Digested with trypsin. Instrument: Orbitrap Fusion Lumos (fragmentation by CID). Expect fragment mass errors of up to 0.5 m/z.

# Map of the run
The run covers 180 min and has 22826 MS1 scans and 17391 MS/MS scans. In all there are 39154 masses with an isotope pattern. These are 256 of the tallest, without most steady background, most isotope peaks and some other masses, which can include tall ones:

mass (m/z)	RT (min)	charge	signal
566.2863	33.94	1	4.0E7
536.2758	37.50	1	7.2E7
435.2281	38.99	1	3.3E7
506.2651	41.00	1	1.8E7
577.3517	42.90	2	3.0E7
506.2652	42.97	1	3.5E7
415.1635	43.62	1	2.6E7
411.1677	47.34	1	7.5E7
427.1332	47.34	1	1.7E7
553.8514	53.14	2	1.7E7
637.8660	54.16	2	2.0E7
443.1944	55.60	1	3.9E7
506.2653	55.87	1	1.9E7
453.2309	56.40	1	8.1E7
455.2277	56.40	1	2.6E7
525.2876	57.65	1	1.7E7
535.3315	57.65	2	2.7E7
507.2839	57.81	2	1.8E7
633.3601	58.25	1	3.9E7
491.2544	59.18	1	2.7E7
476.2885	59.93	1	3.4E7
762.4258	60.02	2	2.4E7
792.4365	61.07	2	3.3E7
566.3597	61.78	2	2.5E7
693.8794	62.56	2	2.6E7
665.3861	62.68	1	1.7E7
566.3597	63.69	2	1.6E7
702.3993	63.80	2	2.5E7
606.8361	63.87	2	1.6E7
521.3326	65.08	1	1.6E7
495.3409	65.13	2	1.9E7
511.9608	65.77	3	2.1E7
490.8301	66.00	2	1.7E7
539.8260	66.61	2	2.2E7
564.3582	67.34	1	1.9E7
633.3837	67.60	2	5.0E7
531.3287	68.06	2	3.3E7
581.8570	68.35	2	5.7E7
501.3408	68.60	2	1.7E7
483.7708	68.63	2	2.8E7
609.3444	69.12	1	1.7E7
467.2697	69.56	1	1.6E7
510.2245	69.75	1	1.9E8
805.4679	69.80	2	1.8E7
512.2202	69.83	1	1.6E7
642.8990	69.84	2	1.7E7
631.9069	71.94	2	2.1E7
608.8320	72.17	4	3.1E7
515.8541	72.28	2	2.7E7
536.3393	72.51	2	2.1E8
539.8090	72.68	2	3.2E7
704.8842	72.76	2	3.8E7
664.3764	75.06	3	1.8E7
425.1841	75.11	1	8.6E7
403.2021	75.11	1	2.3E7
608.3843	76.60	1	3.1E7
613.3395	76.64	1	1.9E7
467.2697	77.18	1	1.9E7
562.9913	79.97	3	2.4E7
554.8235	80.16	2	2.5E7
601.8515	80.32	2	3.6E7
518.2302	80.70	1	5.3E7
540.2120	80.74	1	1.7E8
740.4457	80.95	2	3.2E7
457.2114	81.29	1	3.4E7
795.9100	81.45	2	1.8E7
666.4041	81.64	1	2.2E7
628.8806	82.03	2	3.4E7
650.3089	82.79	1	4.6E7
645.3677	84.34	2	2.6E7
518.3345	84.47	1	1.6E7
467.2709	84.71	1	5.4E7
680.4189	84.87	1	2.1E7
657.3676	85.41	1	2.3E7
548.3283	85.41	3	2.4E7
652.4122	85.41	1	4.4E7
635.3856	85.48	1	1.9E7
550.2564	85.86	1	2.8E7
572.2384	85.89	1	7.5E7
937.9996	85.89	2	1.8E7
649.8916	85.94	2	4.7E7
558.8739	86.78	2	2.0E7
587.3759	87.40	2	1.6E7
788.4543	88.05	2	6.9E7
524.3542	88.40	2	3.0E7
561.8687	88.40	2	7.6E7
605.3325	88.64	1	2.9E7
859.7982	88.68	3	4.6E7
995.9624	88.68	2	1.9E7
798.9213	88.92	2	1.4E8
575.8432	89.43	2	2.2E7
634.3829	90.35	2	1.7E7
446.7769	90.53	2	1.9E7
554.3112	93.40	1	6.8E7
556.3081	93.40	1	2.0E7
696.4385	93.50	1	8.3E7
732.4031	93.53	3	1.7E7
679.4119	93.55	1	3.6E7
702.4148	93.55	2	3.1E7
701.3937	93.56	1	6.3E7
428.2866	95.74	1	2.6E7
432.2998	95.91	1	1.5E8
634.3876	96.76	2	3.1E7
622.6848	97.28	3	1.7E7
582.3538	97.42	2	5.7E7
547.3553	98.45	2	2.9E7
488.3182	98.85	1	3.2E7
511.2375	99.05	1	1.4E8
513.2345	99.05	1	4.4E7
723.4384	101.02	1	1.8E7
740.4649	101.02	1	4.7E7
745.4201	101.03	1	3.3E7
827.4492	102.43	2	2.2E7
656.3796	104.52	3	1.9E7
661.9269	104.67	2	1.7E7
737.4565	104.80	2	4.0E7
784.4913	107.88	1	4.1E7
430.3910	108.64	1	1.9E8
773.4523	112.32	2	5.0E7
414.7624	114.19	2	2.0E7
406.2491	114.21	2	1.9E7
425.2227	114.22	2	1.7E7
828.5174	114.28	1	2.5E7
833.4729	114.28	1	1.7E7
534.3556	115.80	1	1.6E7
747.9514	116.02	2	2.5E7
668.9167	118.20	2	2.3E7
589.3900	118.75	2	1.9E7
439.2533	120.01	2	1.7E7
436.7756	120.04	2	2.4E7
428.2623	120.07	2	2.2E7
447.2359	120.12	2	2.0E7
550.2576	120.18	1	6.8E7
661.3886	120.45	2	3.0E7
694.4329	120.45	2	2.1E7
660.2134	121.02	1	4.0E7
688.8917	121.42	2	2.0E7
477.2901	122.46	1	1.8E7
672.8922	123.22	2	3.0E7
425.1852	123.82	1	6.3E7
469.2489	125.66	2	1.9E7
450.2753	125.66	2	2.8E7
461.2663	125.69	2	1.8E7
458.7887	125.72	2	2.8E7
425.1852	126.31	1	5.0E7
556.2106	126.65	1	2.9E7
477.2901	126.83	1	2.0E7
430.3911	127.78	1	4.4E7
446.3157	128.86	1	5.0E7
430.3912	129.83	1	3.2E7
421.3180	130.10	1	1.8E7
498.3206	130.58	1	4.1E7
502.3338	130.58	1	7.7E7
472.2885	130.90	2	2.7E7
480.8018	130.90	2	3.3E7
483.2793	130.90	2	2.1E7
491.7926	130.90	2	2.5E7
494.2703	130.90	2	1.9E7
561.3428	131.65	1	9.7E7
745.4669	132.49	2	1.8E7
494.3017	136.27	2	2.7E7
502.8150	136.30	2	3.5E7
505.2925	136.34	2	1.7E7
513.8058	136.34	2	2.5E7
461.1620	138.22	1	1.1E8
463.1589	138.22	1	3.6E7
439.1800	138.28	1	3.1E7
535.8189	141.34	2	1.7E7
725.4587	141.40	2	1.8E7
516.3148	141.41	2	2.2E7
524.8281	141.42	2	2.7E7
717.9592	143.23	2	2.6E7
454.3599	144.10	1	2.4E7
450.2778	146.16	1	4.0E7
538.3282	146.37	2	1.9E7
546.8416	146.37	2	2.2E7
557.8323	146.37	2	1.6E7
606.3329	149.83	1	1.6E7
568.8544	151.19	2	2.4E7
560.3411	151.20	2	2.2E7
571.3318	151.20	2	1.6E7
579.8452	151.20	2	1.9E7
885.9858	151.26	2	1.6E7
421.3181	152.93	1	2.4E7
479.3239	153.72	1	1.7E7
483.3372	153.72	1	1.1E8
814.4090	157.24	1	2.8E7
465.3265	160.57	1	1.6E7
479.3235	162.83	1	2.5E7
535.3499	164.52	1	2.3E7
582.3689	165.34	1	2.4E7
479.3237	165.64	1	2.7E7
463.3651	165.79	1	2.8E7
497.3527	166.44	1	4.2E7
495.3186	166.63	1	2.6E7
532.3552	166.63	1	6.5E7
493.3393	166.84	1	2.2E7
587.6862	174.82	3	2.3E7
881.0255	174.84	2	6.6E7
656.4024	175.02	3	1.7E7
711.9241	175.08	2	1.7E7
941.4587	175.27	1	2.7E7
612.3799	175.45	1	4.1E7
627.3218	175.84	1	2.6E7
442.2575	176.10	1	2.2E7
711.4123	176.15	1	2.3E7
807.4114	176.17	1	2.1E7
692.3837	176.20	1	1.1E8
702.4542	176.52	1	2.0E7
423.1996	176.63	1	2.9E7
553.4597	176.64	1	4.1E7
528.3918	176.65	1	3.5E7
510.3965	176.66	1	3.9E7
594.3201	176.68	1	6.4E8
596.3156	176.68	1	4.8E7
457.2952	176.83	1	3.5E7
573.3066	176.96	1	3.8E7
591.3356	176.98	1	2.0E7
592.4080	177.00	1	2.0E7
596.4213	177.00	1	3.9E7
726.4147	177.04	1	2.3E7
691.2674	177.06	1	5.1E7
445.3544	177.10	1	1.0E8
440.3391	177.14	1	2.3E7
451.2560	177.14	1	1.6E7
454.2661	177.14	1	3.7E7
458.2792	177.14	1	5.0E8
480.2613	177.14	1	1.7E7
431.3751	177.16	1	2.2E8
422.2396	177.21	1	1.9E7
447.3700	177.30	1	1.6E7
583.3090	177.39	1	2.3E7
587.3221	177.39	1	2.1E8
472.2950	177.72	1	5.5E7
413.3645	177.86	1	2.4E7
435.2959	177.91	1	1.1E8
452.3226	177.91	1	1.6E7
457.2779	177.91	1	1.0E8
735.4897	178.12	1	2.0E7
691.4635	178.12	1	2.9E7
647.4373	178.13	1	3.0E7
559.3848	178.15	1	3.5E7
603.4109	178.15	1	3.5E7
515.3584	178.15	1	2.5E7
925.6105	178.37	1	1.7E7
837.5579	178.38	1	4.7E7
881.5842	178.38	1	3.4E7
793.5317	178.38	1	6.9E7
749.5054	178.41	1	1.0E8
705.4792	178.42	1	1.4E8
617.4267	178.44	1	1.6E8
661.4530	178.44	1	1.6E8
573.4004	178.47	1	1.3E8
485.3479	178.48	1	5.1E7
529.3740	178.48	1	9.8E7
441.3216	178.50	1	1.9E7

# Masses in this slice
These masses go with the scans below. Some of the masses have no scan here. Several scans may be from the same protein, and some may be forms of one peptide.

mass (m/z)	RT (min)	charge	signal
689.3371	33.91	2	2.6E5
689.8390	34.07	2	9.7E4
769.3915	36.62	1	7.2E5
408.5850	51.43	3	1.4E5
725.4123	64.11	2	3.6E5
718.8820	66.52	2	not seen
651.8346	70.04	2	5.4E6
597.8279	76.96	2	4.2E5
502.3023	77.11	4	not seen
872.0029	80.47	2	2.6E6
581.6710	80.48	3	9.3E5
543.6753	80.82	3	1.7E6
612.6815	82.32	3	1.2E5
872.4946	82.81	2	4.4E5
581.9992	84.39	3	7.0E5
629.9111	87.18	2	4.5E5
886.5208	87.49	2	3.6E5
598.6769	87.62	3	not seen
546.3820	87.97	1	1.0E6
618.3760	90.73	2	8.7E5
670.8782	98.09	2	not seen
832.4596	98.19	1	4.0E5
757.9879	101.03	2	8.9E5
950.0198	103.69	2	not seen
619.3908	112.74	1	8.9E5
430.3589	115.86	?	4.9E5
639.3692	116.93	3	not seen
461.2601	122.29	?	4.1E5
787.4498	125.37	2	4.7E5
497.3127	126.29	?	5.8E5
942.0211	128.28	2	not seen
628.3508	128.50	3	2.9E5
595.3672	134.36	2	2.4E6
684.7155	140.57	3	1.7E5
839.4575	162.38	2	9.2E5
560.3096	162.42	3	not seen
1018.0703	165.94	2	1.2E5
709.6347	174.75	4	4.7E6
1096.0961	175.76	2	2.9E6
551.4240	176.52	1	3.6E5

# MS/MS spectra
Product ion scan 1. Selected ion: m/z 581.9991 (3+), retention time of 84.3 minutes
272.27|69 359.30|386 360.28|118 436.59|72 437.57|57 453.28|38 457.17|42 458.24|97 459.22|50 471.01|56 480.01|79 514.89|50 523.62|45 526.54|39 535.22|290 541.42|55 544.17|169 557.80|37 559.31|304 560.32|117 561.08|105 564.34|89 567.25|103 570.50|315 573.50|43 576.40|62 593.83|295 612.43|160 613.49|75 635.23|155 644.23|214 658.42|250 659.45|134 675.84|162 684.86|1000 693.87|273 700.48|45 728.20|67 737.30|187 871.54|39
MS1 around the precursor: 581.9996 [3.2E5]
Marked peaks: 272.27 -> y2 | 359.30 -> y3 | 360.28 -> y3 M+1 | 458.24 -> y4 | 480.01 -> b8++ | 541.42 -> b3 | 544.17 -> b9++ | 557.80 -> y11-H2O++ | 559.31 -> y5 | 560.32 -> y5 M+1 | 567.25 -> y11++ | 612.43 -> b4 | 613.49 -> b4 M+1 | 644.23 -> b11++ | 658.42 -> y6 | 659.45 -> y6 M+1 | 684.86 -> b12-H2O++ | 693.87 -> b12++ | 737.30 -> b13++ | 871.54 -> b7
Sequence: (tmt)-VVLASN(deam)GSQVTVSPR [favoured, 75%]

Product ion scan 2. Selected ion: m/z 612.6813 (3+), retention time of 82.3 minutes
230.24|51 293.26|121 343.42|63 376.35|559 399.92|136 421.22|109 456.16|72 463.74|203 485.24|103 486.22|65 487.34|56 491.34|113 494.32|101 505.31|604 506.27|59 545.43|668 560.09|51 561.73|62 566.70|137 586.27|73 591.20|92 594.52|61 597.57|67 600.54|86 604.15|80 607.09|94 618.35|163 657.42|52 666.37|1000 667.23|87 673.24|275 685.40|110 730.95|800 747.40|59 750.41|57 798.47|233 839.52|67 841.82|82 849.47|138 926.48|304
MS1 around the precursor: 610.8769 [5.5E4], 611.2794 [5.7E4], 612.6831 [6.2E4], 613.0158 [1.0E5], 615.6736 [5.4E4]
Marked peaks: 376.35 -> y1 | 399.92 -> b5++ | 463.74 -> b6++ | 505.31 -> y2 | 506.27 -> y2 M+1 | 545.43 -> b7++ | 586.27 -> a3 | 618.35 -> y3 | 666.37 -> b9++ | 685.40 -> b4 | 730.95 -> b10++ | 747.40 -> y4 | 798.47 -> b5 | 926.48 -> b6
Sequence: (tmt)-QQQALQYELEK(tmt) [secure, 99%]

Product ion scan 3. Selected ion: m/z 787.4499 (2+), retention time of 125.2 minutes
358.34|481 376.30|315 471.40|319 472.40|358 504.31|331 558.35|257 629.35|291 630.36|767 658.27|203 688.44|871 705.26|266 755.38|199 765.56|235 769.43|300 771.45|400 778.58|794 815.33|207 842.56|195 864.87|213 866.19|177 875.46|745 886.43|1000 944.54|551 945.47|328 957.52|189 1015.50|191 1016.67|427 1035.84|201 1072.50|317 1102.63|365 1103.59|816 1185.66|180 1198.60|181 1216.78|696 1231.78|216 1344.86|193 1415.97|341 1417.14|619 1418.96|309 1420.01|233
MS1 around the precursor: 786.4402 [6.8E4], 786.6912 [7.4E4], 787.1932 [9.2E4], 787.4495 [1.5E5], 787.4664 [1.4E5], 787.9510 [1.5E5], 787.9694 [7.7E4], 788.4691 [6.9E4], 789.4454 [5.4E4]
Marked peaks: 358.34 -> b1 | 471.40 -> b2 | 558.35 -> b3 | 629.35 -> b4 | 630.36 -> y6 | 778.58 -> parent-H2O++ | 815.33 -> b5 | 944.54 -> b6 | 945.47 -> y8 | 1015.50 -> b7 | 1016.67 -> y9 | 1072.50 -> b8 | 1103.59 -> y10 | 1185.66 -> b9 | 1198.60 -> y11-H2O | 1216.78 -> y11
Sequence: (tmt)-QLSAWEAGILTR [secure, 99%]

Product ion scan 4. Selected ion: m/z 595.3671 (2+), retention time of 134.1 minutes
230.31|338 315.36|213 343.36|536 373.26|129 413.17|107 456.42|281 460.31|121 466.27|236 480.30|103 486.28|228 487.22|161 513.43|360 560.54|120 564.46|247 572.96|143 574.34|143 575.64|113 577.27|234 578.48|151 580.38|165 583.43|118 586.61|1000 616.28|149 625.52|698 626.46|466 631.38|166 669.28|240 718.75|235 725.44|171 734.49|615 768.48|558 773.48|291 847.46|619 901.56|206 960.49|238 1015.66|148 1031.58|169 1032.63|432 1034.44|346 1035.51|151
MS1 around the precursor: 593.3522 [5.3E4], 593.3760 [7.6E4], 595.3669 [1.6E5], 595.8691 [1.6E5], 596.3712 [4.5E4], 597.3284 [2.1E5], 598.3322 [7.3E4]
Marked peaks: 315.36 -> a1 | 343.36 -> b1 | 456.42 -> b2 | 513.43 -> b3 | 564.46 -> y4 | 586.61 -> parent-H2O++ | 734.49 -> y6 | 773.48 -> b5 | 847.46 -> y7 | 901.56 -> b6 | 1015.66 -> b7
Sequence: (tmt)-LLGLFQNR [secure, 99%]

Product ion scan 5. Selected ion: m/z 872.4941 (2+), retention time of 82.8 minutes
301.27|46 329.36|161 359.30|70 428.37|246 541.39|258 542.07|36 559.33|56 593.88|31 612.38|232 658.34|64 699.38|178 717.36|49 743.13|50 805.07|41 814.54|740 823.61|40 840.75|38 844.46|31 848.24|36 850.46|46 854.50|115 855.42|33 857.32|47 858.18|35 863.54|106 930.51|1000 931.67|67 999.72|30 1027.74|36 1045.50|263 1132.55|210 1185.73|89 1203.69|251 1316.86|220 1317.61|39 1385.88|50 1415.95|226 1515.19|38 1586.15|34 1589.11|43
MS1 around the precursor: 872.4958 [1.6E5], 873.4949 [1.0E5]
Marked peaks: 301.27 -> a1 | 329.36 -> b1 | 359.30 -> y3 | 428.37 -> b2 | 541.39 -> b3 | 559.33 -> y5 | 612.38 -> b4 | 658.34 -> y6 | 699.38 -> b5 | 814.54 -> b6 | 854.50 -> b7-NH3 | 863.54 -> parent-H2O++ | 930.51 -> y9 | 931.67 -> y9 M+1 | 1027.74 -> y10-H2O | 1045.50 -> y10 | 1132.55 -> y11 | 1185.73 -> b10 | 1203.69 -> y12 | 1316.86 -> y13 | 1385.88 -> b12 | 1415.95 -> y14
Sequence: (tmt)-VVLASN(deam)GSQVTVSPR [secure, 98%]

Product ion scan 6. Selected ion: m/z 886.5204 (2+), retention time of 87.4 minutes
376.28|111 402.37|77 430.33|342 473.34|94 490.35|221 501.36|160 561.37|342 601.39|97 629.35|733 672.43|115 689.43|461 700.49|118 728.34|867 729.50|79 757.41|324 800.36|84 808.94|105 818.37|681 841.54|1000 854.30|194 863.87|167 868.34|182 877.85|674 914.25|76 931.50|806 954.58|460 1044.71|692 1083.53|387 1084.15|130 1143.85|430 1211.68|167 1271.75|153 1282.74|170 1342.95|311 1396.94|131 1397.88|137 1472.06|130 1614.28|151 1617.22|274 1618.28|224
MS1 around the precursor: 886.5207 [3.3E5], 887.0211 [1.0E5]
Marked peaks: 376.28 -> y1 | 402.37 -> a2 | 430.33 -> b2 | 473.34 -> a3 or y2-NH3 | 490.35 -> y2 | 501.36 -> b3 | 561.37 -> y3 | 601.39 -> a4 | 629.35 -> b4 | 689.43 -> y4 | 700.49 -> a5 | 728.34 -> b5 | 729.50 -> b5 M+1 | 800.36 -> y5-H2O | 818.37 -> y5 | 841.54 -> b6 | 877.85 -> parent-H2O++ | 931.50 -> y6 | 954.58 -> b7 | 1044.71 -> y7 | 1083.53 -> b8 | 1143.85 -> y8 | 1211.68 -> b9 | 1271.75 -> y9 | 1282.74 -> b10 | 1342.95 -> y10 | 1396.94 -> b11 | 1397.88 -> b11 M+1
Sequence: (tmt)-AEAQVIIEQANK(tmt) [secure, 99%]

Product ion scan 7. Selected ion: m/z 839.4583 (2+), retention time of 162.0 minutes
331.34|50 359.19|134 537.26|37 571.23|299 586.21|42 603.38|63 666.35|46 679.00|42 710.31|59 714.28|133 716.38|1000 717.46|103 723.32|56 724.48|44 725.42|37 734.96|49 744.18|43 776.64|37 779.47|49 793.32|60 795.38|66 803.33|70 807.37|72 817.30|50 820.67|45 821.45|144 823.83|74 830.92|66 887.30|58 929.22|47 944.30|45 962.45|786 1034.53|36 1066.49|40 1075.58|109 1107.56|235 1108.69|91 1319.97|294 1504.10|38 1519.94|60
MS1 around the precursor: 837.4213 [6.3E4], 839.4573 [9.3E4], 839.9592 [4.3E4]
Marked peaks: 331.34 -> a1 | 359.19 -> b1 | 571.23 -> b3 | 603.38 -> y5 | 716.38 -> y6 | 717.46 -> y6 M+1 | 944.30 -> b6-H2O | 962.45 -> b6 | 1075.58 -> b7 | 1107.56 -> y9 | 1108.69 -> y9 M+1
Sequence: (tmt)-EPDYLDIPAFLR [secure, 99%]

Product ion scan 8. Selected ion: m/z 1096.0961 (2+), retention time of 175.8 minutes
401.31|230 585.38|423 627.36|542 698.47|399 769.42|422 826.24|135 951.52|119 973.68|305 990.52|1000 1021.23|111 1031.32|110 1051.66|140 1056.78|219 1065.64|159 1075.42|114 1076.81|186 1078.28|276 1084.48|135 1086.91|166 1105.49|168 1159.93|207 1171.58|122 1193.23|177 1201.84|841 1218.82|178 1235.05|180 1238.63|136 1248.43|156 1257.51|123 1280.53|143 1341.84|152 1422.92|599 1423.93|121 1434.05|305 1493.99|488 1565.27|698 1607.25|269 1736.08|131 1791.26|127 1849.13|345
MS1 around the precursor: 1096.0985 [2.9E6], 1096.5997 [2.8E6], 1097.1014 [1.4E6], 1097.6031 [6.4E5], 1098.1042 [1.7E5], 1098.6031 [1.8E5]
Marked peaks: 401.31 -> y3 | 585.38 -> b3 | 627.36 -> y5 | 698.47 -> b4 | 769.42 -> b5 | 973.68 -> b7 | 990.52 -> y8 | 1086.91 -> b8 | 1105.49 -> y9 | 1201.84 -> b9 | 1218.82 -> y10 | 1422.92 -> y12 | 1423.93 -> y12 M+1 | 1493.99 -> y13 | 1565.27 -> b12 | 1736.08 -> y15 | 1791.26 -> b14 | 1849.13 -> y16
Sequence: (tmt)-IIELAGFLDSYIPEPER [secure, 99%]

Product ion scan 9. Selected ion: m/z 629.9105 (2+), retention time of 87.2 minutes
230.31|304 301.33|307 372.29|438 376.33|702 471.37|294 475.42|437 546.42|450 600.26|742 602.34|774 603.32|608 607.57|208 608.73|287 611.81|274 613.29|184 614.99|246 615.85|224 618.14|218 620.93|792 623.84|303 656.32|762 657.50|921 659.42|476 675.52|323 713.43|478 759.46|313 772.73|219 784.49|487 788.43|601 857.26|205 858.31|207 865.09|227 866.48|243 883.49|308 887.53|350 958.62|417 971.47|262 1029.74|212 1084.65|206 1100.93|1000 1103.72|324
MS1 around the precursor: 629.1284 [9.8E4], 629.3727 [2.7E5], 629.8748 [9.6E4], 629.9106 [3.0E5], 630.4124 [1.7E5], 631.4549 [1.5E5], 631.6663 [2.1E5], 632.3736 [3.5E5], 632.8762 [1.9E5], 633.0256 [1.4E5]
Marked peaks: 301.33 -> b1 | 372.29 -> b2 | 376.33 -> y1 | 471.37 -> b3 | 475.42 -> y2 | 546.42 -> y3 | 600.26 -> b4 | 620.93 -> parent-H2O++ | 659.42 -> y4 | 713.43 -> b5 | 784.49 -> b6 | 788.43 -> y5 | 883.49 -> b7 | 887.53 -> y6 | 958.62 -> y7
Sequence: (tmt)-AAVELAVK(tmt) [secure, 99%]

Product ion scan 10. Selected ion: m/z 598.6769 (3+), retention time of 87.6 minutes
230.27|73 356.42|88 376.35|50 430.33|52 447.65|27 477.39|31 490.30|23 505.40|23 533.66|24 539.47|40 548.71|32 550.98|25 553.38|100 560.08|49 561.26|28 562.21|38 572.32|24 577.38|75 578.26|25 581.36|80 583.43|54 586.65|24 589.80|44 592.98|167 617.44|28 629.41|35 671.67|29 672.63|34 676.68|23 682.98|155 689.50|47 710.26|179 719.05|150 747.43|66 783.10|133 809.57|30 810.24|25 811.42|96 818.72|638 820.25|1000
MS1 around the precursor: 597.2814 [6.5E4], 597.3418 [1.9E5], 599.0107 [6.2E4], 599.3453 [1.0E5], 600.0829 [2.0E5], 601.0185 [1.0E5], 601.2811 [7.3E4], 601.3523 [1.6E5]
Compared with scan 6, this peptide measures about 21.98 Da heavier. Recurring here: that scan's b2, b4, y1, y2 and y4.
Marked peaks: 376.35 -> y1 | 430.33 -> b2 | 477.39 -> y6++ | 490.30 -> y2 | 553.38 -> b8++ | 583.43 -> y8++ | 592.98 -> parent-H2O+++ | 617.44 -> b9++ | 629.41 -> b4 | 682.98 -> y10++ | 689.50 -> y4 | 710.26 -> b11++ | 747.43 -> y11++
Sequence: (tmt)-AEAQVIIEQANK(tmt) with a sodium ion in place of a proton (+21.982 Da) (unlocalised) [probable, 90%]

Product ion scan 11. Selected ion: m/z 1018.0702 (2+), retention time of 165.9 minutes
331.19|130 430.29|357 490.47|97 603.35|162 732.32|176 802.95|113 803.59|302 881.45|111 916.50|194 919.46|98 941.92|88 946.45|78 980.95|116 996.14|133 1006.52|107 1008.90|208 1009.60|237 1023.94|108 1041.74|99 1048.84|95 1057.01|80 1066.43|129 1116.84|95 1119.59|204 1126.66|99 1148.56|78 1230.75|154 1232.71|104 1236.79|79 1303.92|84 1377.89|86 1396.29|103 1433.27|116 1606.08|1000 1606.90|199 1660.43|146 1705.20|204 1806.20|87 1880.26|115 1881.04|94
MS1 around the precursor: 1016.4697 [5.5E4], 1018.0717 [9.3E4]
Marked peaks: 331.19 -> b1 | 430.29 -> b2 | 490.47 -> y2 | 603.35 -> y3 | 732.32 -> y4 | 803.59 -> y5 | 916.50 -> y6 | 919.46 -> b6 | 1008.90 -> parent-H2O++ | 1116.84 -> y8 | 1119.59 -> b8 | 1230.75 -> y9 | 1232.71 -> b9 | 1303.92 -> b10 | 1377.89 -> y10 | 1606.08 -> y12 | 1606.90 -> y12 M+1 | 1705.20 -> y13
Sequence: (tmt)-TVPMFNEALAELNK(tmt) [secure, 99%]

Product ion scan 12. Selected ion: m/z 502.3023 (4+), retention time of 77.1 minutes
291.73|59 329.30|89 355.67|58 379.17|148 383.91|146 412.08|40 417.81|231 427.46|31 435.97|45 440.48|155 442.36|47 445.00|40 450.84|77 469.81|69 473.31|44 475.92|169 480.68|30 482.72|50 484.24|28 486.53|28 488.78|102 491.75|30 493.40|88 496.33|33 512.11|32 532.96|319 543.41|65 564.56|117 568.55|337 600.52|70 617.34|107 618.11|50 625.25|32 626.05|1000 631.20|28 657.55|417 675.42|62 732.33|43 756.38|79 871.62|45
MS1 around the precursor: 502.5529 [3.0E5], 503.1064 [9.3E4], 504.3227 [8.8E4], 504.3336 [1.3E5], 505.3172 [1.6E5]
Marked peaks: 329.30 -> b1 | 383.91 -> y4++ | 417.81 -> y9+++ | 440.48 -> y5++ | 442.36 -> b2 | 473.31 -> y2 | 475.92 -> y6++ | 488.78 -> y12+++ | 532.96 -> y7++ | 543.41 -> b3 | 564.56 -> b10++ | 568.55 -> y8++ | 600.52 -> b4 | 617.34 -> y9-H2O++ or y9-NH3++ | 626.05 -> y9++ | 657.55 -> b5 | 675.42 -> y10++ | 756.38 -> b6 | 871.62 -> b7
Sequence: (tmt)-VLTGGVDANALHRPK(tmt) [secure, 99%]

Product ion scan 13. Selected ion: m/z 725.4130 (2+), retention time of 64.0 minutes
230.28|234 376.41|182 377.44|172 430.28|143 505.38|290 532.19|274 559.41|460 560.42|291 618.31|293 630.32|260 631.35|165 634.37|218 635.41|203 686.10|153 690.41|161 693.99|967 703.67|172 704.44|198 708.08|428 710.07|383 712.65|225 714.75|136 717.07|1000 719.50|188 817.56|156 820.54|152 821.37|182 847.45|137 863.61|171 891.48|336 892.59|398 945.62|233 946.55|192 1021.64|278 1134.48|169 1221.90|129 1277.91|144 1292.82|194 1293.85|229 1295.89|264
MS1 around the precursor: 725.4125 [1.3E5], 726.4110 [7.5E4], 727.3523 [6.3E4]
Marked peaks: 376.41 -> y1 | 430.28 -> b2 | 505.38 -> y2 | 559.41 -> b3 | 630.32 -> b4 | 634.37 -> y3 | 820.54 -> y5 | 891.48 -> y6 | 945.62 -> b7
Sequence: (tmt)-SLEASVEEK(tmt) [secure, 99%]

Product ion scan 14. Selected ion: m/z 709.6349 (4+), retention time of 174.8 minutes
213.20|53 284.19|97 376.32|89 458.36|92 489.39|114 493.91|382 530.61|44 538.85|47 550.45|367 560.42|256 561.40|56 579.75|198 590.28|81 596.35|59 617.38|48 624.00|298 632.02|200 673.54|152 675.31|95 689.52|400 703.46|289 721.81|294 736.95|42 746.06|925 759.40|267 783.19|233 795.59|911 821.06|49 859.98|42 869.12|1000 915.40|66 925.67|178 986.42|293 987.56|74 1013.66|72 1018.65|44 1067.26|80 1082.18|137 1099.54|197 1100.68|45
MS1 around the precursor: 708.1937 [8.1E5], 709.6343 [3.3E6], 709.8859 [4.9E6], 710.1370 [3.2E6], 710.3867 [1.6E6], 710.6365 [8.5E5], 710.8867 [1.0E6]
Marked peaks: 376.32 -> y1 | 458.36 -> b7++ or b2-H2O | 489.39 -> y2 | 493.91 -> b8++ | 530.61 -> y12+++ | 538.85 -> y7++ | 550.45 -> b9++ | 560.42 -> y3 | 561.40 -> y3 M+1 | 579.75 -> y13+++ | 590.28 -> b4 | 596.35 -> y8++ | 617.38 -> y14+++ | 624.00 -> b10++ | 632.02 -> y9++ | 673.54 -> y4 | 675.31 -> a5 | 689.52 -> y10++ | 703.46 -> b5 | 721.81 -> b18+++ | 736.95 -> y11-H2O++ | 746.06 -> y11++ | 759.40 -> b19+++ | 783.19 -> b20+++ | 795.59 -> y12++ | 859.98 -> y13-H2O++ | 869.12 -> y13++ | 915.40 -> b7 | 925.67 -> y14++ | 986.42 -> b8 | 987.56 -> b8 M+1 | 1013.66 -> b17++ | 1018.65 -> y16++ | 1067.26 -> y17++ | 1082.18 -> b18++ | 1099.54 -> b9 | 1100.68 -> b9 M+1
Sequence: (tmt)-DMGGLPDALFVIDADHEHIAIK(tmt) [secure, 99%]

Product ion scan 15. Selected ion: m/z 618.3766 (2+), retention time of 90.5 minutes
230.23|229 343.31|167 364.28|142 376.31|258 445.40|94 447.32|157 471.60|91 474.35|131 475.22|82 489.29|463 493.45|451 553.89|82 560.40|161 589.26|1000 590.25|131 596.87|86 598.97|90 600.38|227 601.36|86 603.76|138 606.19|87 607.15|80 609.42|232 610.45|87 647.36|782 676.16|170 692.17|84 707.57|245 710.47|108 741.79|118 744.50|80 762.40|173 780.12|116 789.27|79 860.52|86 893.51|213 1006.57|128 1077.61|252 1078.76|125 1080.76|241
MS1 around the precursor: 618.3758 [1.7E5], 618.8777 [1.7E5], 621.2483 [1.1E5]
Marked peaks: 343.31 -> b1 | 376.31 -> y1 | 447.32 -> y2 | 474.35 -> b2 | 560.40 -> y3 | 589.26 -> b3 | 590.25 -> b3 M+1 | 609.42 -> parent-H2O++ | 647.36 -> y4 | 676.16 -> b4 | 744.50 -> y5-H2O | 762.40 -> y5 | 789.27 -> b5 | 860.52 -> b6 | 893.51 -> y6
Sequence: (tmt)-LMDSIAK(tmt) [secure, 99%]

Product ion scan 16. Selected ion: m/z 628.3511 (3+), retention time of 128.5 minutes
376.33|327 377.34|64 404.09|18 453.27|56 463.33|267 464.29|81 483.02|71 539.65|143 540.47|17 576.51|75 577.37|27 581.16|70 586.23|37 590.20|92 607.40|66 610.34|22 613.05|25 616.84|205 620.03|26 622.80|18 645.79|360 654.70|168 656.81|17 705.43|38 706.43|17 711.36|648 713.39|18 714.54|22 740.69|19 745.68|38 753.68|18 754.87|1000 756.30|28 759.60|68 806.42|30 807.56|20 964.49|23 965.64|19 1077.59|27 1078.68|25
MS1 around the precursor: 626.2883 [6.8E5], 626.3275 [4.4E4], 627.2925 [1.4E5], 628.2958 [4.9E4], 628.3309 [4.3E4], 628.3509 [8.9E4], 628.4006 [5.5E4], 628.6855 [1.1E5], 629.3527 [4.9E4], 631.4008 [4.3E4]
Marked peaks: 376.33 -> y1 | 377.34 -> y1 M+1 | 463.33 -> y2 | 464.29 -> y2 M+1 | 539.65 -> b8++ | 576.51 -> y3 | 577.37 -> y3 M+1 | 590.20 -> b9++ | 645.79 -> b10-H2O++ or b10-NH3++ | 654.70 -> b10++ | 705.43 -> y4 | 706.43 -> y4 M+1 | 711.36 -> b11++ | 754.87 -> b12++ | 806.42 -> y5 | 807.56 -> y5 M+1 | 964.49 -> b7 | 1077.59 -> b8
Sequence: (tmt)-MAFAEQGITELSK(tmt) [probable, 90%]

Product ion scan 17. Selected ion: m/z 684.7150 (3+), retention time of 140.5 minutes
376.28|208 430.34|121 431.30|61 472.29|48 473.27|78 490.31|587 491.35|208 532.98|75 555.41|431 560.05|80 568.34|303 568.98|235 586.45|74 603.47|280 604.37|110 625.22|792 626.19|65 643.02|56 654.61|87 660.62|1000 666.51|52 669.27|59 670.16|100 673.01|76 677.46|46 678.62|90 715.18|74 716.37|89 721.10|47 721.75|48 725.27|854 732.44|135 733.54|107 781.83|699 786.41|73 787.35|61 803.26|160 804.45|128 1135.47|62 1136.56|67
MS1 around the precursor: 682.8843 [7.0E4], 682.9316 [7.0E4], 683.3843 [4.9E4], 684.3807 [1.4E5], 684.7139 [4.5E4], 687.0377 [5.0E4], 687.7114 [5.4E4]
Marked peaks: 376.28 -> y1 | 430.34 -> b2 | 472.29 -> y2-H2O | 473.27 -> y2-NH3 | 490.31 -> y2 | 491.35 -> y2 M+1 | 532.98 -> b7++ | 568.34 -> b8++ | 586.45 -> y3-NH3 | 603.47 -> y3 | 604.37 -> y3 M+1 | 625.22 -> b9++ | 660.62 -> b10++ | 678.62 -> parent-H2O+++ | 725.27 -> b11++ | 732.44 -> y4 | 781.83 -> b12++ | 786.41 -> y5-NH3 | 1135.47 -> b8
Sequence: (tmt)-TVPM(ox)FNEALAELNK(tmt) isolated at M+1 [probable, 95%]

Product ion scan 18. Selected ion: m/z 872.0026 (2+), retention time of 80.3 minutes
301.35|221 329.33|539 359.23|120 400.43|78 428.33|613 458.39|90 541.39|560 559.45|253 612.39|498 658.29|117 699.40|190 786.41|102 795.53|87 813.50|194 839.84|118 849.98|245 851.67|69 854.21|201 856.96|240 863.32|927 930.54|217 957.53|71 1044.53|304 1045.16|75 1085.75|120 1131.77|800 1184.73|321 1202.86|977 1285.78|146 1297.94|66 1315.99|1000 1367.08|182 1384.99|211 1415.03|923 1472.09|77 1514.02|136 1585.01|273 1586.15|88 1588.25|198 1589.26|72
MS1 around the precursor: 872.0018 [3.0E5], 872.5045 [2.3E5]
Compared with scan 5, this peptide measures about 0.98 Da lighter. The peaks in common include that scan's b2, b3, b4, b5, y3, y5, y6 and y9.
Marked peaks: 301.35 -> a1 | 329.33 -> b1 | 359.23 -> y3 | 400.43 -> a2 | 428.33 -> b2 | 458.39 -> y4 | 541.39 -> b3 | 559.45 -> y5 | 612.39 -> b4 | 658.29 -> y6 | 699.40 -> b5 | 786.41 -> y7 | 795.53 -> b6-H2O | 813.50 -> b6 | 863.32 -> parent-H2O++ | 930.54 -> y9 | 957.53 -> b8 | 1044.53 -> y10 | 1085.75 -> b9 | 1131.77 -> y11 | 1184.73 -> b10 | 1202.86 -> y12 | 1285.78 -> b11 | 1297.94 -> y13-H2O | 1315.99 -> y13 | 1384.99 -> b12 | 1415.03 -> y14 | 1472.09 -> b13
Sequence: (tmt)-VVLASNGSQVTVSPR [secure, 99%]

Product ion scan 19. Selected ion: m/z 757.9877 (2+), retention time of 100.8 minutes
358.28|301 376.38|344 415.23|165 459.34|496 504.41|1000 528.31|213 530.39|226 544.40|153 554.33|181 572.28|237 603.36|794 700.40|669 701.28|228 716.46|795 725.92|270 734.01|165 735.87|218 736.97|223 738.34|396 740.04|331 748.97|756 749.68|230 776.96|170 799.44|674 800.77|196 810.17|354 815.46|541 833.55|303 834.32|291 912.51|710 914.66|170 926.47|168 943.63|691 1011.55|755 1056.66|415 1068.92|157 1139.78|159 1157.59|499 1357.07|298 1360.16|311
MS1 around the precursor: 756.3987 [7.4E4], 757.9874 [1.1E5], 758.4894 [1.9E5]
Marked peaks: 358.28 -> b1 | 376.38 -> y1 | 459.34 -> b2 | 504.41 -> y3 | 544.40 -> a3 | 554.33 -> b3-H2O | 572.28 -> b3 | 603.36 -> y4 | 700.40 -> b4 | 701.28 -> b4 M+1 | 716.46 -> y5 | 748.97 -> parent-H2O++ | 799.44 -> b5 | 815.46 -> y6 | 912.51 -> b6 | 926.47 -> y7-NH3 | 943.63 -> y7 | 1011.55 -> b7 | 1056.66 -> y8 | 1139.78 -> b9 or y9-H2O | 1157.59 -> y9
Sequence: (tmt)-QTIQVIVGAK(tmt) [secure, 99%]

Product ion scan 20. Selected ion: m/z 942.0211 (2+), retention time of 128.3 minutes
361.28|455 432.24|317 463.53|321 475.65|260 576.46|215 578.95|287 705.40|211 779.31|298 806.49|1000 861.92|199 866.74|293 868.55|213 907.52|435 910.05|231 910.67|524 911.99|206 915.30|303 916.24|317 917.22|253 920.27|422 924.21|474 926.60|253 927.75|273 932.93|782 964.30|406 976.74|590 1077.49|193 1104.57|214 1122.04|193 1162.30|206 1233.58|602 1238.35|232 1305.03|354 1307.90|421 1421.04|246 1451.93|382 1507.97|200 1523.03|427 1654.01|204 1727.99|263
The same neutral mass as scan 16, at another charge and at about the same time. The peaks in common include that scan's b7, b8, y2, y3, y4 and y5.
Marked peaks: 361.28 -> b1 | 432.24 -> b2 | 463.53 -> y2 | 576.46 -> y3 | 705.40 -> y4 | 779.31 -> b5 | 806.49 -> y5 | 907.52 -> b6 | 932.93 -> parent-H2O++ | 964.30 -> b7 | 976.74 -> y7 | 1077.49 -> b8 | 1104.57 -> y8 | 1233.58 -> y9 | 1305.03 -> y10 | 1307.90 -> b10 | 1421.04 -> b11 | 1451.93 -> y11 | 1507.97 -> b12 | 1523.03 -> y12
Sequence: (tmt)-MAFAEQGITELSK(tmt) [secure, 99%]

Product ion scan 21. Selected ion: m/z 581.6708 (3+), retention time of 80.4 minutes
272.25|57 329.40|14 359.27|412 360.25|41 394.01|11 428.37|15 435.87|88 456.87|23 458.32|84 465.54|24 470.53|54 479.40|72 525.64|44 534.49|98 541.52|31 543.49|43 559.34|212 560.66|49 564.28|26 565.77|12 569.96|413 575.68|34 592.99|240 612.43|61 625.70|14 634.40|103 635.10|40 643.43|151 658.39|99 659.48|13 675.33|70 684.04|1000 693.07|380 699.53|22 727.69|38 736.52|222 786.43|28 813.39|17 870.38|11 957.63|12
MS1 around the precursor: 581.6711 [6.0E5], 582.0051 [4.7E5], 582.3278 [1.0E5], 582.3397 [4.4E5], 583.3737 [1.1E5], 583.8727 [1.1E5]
The same neutral mass as scan 18, in a different charge state and at about the same time. Recurring here: scan 18's b4, b5, b8, y3, y4, y5, y6 and y7.
Marked peaks: 272.25 -> y2 | 359.27 -> y3 | 360.25 -> y3 M+1 | 428.37 -> b2 | 435.87 -> b7++ | 456.87 -> y9-H2O++ | 458.32 -> y4 | 470.53 -> b8-H2O++ | 479.40 -> b8++ | 534.49 -> b9-H2O++ | 541.52 -> b3 | 543.49 -> b9++ | 559.34 -> y5 | 575.68 -> parent-H2O+++ | 592.99 -> b10++ or y12-H2O++ | 612.43 -> b4 | 634.40 -> b11-H2O++ | 643.43 -> b11++ | 658.39 -> y6 | 659.48 -> y6 M+1 | 684.04 -> b12-H2O++ | 693.07 -> b12++ | 699.53 -> b5 | 736.52 -> b13++ | 786.43 -> y7 | 957.63 -> b8
Sequence: (tmt)-VVLASNGSQVTVSPR [secure, 99%]

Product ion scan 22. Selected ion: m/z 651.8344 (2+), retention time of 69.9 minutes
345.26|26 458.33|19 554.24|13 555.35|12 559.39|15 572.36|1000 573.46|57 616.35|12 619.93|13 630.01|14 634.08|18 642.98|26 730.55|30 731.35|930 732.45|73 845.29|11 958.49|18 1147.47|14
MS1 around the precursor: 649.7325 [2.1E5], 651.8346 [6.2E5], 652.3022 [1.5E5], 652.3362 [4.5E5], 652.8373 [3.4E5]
Marked peaks: 345.26 -> b1 | 559.39 -> b3 | 572.36 -> y5 | 573.46 -> y5 M+1 | 616.35 -> b4 | 642.98 -> parent-H2O++ | 731.35 -> b5 | 732.45 -> b5 M+1
Sequence: (tmt)-DLTGDPWGGR [secure, 99%]

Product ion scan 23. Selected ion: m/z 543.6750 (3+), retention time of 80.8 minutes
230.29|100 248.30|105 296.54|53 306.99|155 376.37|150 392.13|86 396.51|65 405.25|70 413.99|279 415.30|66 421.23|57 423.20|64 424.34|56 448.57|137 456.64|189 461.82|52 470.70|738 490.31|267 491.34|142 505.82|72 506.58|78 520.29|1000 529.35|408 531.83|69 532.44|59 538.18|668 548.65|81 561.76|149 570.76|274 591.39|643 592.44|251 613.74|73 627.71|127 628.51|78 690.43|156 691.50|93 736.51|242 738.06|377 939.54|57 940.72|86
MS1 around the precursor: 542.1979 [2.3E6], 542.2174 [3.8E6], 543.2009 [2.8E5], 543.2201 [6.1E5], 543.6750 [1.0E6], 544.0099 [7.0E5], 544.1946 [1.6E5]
Marked peaks: 306.99 -> b3++ | 376.37 -> y1 | 413.99 -> b5++ | 470.70 -> b6++ | 490.31 -> y2 | 520.29 -> b7++ | 570.76 -> b8++ | 591.39 -> y3 | 592.44 -> y3 M+1 | 627.71 -> b9++ | 690.43 -> y4 | 939.54 -> b6
Sequence: (tmt)-RPEITLVTNK(tmt) [secure, 99%]

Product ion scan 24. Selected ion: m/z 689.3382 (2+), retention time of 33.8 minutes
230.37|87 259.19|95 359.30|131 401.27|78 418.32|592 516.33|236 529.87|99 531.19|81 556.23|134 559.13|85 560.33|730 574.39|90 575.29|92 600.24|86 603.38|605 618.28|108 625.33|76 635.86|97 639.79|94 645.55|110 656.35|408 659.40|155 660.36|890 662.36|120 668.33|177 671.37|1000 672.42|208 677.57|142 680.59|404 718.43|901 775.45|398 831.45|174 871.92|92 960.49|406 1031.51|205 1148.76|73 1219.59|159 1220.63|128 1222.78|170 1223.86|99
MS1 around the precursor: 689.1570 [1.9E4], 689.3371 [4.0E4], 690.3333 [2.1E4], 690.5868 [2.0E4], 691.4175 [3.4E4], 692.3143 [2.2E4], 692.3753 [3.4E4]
Marked peaks: 259.19 -> y2-NH3 | 359.30 -> b1 | 401.27 -> y4-NH3 | 418.32 -> y4 | 575.29 -> a3 | 603.38 -> b3 | 660.36 -> y6 | 680.59 -> parent-H2O++ | 718.43 -> b4 | 775.45 -> y7 | 831.45 -> b5 | 960.49 -> b6 | 1031.51 -> b7
Sequence: (tmt)-EEDDIEAATR [secure, 99%]

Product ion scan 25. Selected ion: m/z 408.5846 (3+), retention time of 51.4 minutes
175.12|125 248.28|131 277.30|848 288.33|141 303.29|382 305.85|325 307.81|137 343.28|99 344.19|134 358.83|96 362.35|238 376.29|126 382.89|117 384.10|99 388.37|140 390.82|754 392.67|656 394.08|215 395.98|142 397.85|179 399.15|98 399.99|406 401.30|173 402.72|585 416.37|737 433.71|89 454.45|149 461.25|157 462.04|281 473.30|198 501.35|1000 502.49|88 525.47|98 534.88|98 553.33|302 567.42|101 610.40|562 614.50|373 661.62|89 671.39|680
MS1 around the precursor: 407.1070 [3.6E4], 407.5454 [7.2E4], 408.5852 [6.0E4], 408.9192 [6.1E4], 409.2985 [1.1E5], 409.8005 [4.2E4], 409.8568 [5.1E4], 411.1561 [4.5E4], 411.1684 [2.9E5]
Marked peaks: 175.12 -> y1 | 277.30 -> y4++ | 303.29 -> y2 | 305.85 -> y5++ | 307.81 -> b4++ | 362.35 -> y6++ | 395.98 -> b6-H2O++ | 402.72 -> parent-H2O+++ | 416.37 -> y3 | 473.30 -> a3 | 501.35 -> b3 | 502.49 -> b3 M+1 | 525.47 -> b8++ | 553.33 -> y4 | 610.40 -> y5 | 614.50 -> b4 | 671.39 -> b5
Sequence: (tmt)-ATVLGHIQR [secure, 99%]

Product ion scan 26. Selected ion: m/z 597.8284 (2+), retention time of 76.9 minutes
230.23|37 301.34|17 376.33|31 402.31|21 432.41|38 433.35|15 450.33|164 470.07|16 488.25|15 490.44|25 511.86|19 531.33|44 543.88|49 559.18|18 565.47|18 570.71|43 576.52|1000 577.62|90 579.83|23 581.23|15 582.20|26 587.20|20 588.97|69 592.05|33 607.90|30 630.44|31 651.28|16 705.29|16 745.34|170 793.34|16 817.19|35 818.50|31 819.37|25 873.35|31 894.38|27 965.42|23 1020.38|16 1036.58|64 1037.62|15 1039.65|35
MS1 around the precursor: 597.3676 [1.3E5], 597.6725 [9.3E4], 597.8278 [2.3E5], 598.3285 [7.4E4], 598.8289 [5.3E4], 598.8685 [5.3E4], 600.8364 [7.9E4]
Marked peaks: 432.41 -> b2 | 450.33 -> y3 | 531.33 -> b3 | 588.97 -> parent-H2O++ | 630.44 -> b4 | 745.34 -> b5 | 873.35 -> b6 | 894.38 -> y7
Sequence: (tmt)-AMVVDQFR [secure, 99%]

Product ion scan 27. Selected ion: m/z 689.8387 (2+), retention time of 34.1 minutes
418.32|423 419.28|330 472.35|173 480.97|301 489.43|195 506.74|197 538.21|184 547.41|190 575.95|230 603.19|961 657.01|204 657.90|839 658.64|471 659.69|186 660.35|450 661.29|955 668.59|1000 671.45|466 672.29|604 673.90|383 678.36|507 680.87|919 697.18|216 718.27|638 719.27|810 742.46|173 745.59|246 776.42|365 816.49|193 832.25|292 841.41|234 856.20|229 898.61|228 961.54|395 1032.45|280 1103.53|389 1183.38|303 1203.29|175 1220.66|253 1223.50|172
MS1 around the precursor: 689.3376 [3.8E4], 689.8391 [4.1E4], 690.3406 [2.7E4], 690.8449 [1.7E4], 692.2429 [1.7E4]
Marked peaks: 418.32 -> y4 | 547.41 -> y5 | 603.19 -> b3 | 660.35 -> y6 | 718.27 -> b4 | 1203.29 -> b9
Sequence: (tmt)-EEDDIEAATR isolated at M+1 [probable, 95%]

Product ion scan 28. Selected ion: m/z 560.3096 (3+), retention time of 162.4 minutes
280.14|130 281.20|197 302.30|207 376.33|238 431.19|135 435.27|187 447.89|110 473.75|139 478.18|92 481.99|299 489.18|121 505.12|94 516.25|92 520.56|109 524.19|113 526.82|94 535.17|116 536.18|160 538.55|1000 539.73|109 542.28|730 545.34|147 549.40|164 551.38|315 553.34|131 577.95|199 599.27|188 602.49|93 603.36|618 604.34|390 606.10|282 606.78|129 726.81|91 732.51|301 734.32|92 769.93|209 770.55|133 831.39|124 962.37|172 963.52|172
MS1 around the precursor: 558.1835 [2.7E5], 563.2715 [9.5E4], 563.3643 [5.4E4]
Marked peaks: 302.30 -> y5++ | 435.27 -> y3 | 481.99 -> b6++ | 489.18 -> y4-NH3 | 538.55 -> b7++ | 553.34 -> b3-H2O | 577.95 -> b8-H2O++ | 603.36 -> y5 | 734.32 -> b4 | 831.39 -> y7 | 962.37 -> b6
Sequence: (tmt)-EPDYLDIPAFLR isolated at M+1 [favoured, 70%]

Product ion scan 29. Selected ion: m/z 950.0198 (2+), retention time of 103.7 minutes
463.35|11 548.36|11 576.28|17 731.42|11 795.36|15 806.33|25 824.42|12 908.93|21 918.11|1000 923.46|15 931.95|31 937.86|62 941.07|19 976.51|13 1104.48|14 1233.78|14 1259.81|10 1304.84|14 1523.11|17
Against scan 20, this peptide measures about 16.00 Da heavier. Recurring here: that scan's y2 and y5. Shifted by that mass: scan 20's b5 to 795.36, b6 to 923.46.
Marked peaks: 463.35 -> y2 | 795.36 -> b5 | 806.33 -> y5 | 923.46 -> b6
Sequence: (tmt)-M(ox)AFAEQGITELSK(tmt) [probable, 90%]

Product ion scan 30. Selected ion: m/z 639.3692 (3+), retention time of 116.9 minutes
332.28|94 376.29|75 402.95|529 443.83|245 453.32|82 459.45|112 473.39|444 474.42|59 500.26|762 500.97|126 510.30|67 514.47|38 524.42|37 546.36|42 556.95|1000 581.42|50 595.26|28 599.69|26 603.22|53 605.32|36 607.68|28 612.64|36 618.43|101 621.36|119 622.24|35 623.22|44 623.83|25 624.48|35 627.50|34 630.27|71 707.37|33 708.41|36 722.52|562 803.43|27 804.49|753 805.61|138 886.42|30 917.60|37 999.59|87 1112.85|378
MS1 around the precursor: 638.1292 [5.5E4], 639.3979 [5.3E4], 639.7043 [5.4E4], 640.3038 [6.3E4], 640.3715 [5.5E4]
Marked peaks: 376.29 -> y1 | 402.95 -> y5++ | 443.83 -> b7++ | 459.45 -> y6++ or b3 | 473.39 -> y2 | 474.42 -> y2 M+1 | 500.26 -> b8++ | 556.95 -> b9++ | 605.32 -> b10++ | 618.43 -> y3-H2O | 707.37 -> y4 | 722.52 -> b12++ | 804.49 -> y5 | 805.61 -> y5 M+1 | 886.42 -> b7 | 917.60 -> y6 | 999.59 -> b8 | 1112.85 -> b9
Sequence: (tmt)-GGDVEQALLPAYPK(tmt) [secure, 99%]

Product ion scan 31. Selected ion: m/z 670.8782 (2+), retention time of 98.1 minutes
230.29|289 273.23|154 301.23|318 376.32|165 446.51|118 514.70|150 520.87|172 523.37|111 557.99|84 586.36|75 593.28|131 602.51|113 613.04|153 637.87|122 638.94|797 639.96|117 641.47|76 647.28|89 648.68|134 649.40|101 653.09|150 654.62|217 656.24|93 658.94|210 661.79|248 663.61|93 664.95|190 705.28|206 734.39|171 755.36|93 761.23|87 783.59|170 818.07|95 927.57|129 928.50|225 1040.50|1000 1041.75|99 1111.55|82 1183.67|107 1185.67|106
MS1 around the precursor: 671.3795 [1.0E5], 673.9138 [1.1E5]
Marked peaks: 273.23 -> a1 | 301.23 -> b1 | 376.32 -> y1 | 520.87 -> y7++ | 523.37 -> y2 | 586.36 -> b4 | 654.62 -> y3 | 661.79 -> parent-H2O++ | 755.36 -> y4 | 1040.50 -> y7
Sequence: (tmt)-APGMTMFK(tmt) [secure, 98%]

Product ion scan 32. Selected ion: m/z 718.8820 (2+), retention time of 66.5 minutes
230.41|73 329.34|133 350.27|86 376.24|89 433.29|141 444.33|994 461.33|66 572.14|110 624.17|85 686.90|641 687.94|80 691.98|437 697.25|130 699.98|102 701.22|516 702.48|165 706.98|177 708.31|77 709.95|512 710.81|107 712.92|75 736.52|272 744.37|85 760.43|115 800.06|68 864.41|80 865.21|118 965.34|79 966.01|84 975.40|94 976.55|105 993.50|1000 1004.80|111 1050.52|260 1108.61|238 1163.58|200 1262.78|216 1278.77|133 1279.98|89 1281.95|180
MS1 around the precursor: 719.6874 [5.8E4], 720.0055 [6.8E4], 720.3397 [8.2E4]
Marked peaks: 329.34 -> b1 | 433.29 -> y7++ | 444.33 -> y4 or b2 | 572.14 -> b3 | 701.22 -> b4 | 709.95 -> parent-H2O++ | 736.52 -> y6 | 864.41 -> b5 | 965.34 -> a6 | 975.40 -> b6-H2O or y8-H2O | 976.55 -> b6-NH3 or y8-NH3 | 993.50 -> y8 | 1050.52 -> b7 | 1108.61 -> y9 | 1163.58 -> b8 | 1262.78 -> b9
Sequence: (tmt)-VDQEYEGIVR [secure, 99%]

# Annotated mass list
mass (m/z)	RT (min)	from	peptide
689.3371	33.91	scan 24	(tmt)-EEDDIEAATR
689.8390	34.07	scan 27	(tmt)-EEDDIEAATR isolated at M+1
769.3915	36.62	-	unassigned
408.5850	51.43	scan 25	(tmt)-ATVLGHIQR
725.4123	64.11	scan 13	(tmt)-SLEASVEEK(tmt)
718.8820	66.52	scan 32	(tmt)-VDQEYEGIVR
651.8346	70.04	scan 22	(tmt)-DLTGDPWGGR
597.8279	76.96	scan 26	(tmt)-AMVVDQFR
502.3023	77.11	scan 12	(tmt)-VLTGGVDANALHRPK(tmt)
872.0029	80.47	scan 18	(tmt)-VVLASNGSQVTVSPR
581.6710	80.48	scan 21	(tmt)-VVLASNGSQVTVSPR
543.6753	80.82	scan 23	(tmt)-RPEITLVTNK(tmt)
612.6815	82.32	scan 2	(tmt)-QQQALQYELEK(tmt)
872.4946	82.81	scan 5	(tmt)-VVLASN(deam)GSQVTVSPR
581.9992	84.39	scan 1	(tmt)-VVLASN(deam)GSQVTVSPR (uncertain)
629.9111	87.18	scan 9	(tmt)-AAVELAVK(tmt)
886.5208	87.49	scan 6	(tmt)-AEAQVIIEQANK(tmt)
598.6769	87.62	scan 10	(tmt)-AEAQVIIEQANK(tmt) with a sodium ion in place of a proton (+21.982 Da); the site is not settled
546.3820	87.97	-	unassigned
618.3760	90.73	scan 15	(tmt)-LMDSIAK(tmt)
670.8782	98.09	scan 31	(tmt)-APGMTMFK(tmt)
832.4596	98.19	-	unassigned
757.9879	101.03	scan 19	(tmt)-QTIQVIVGAK(tmt)
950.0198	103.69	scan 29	(tmt)-M(ox)AFAEQGITELSK(tmt)
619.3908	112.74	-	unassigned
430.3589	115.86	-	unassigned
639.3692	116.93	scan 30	(tmt)-GGDVEQALLPAYPK(tmt)
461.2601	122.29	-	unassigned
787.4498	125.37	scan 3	(tmt)-QLSAWEAGILTR
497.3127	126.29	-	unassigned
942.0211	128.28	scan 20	(tmt)-MAFAEQGITELSK(tmt)
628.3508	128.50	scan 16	(tmt)-MAFAEQGITELSK(tmt)
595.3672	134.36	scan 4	(tmt)-LLGLFQNR
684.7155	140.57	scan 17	(tmt)-TVPM(ox)FNEALAELNK(tmt) isolated at M+1
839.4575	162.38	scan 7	(tmt)-EPDYLDIPAFLR
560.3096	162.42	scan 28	(tmt)-EPDYLDIPAFLR isolated at M+1 (uncertain)
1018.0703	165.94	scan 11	(tmt)-TVPMFNEALAELNK(tmt)
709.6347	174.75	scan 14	(tmt)-DMGGLPDALFVIDADHEHIAIK(tmt)
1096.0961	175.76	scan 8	(tmt)-IIELAGFLDSYIPEPER
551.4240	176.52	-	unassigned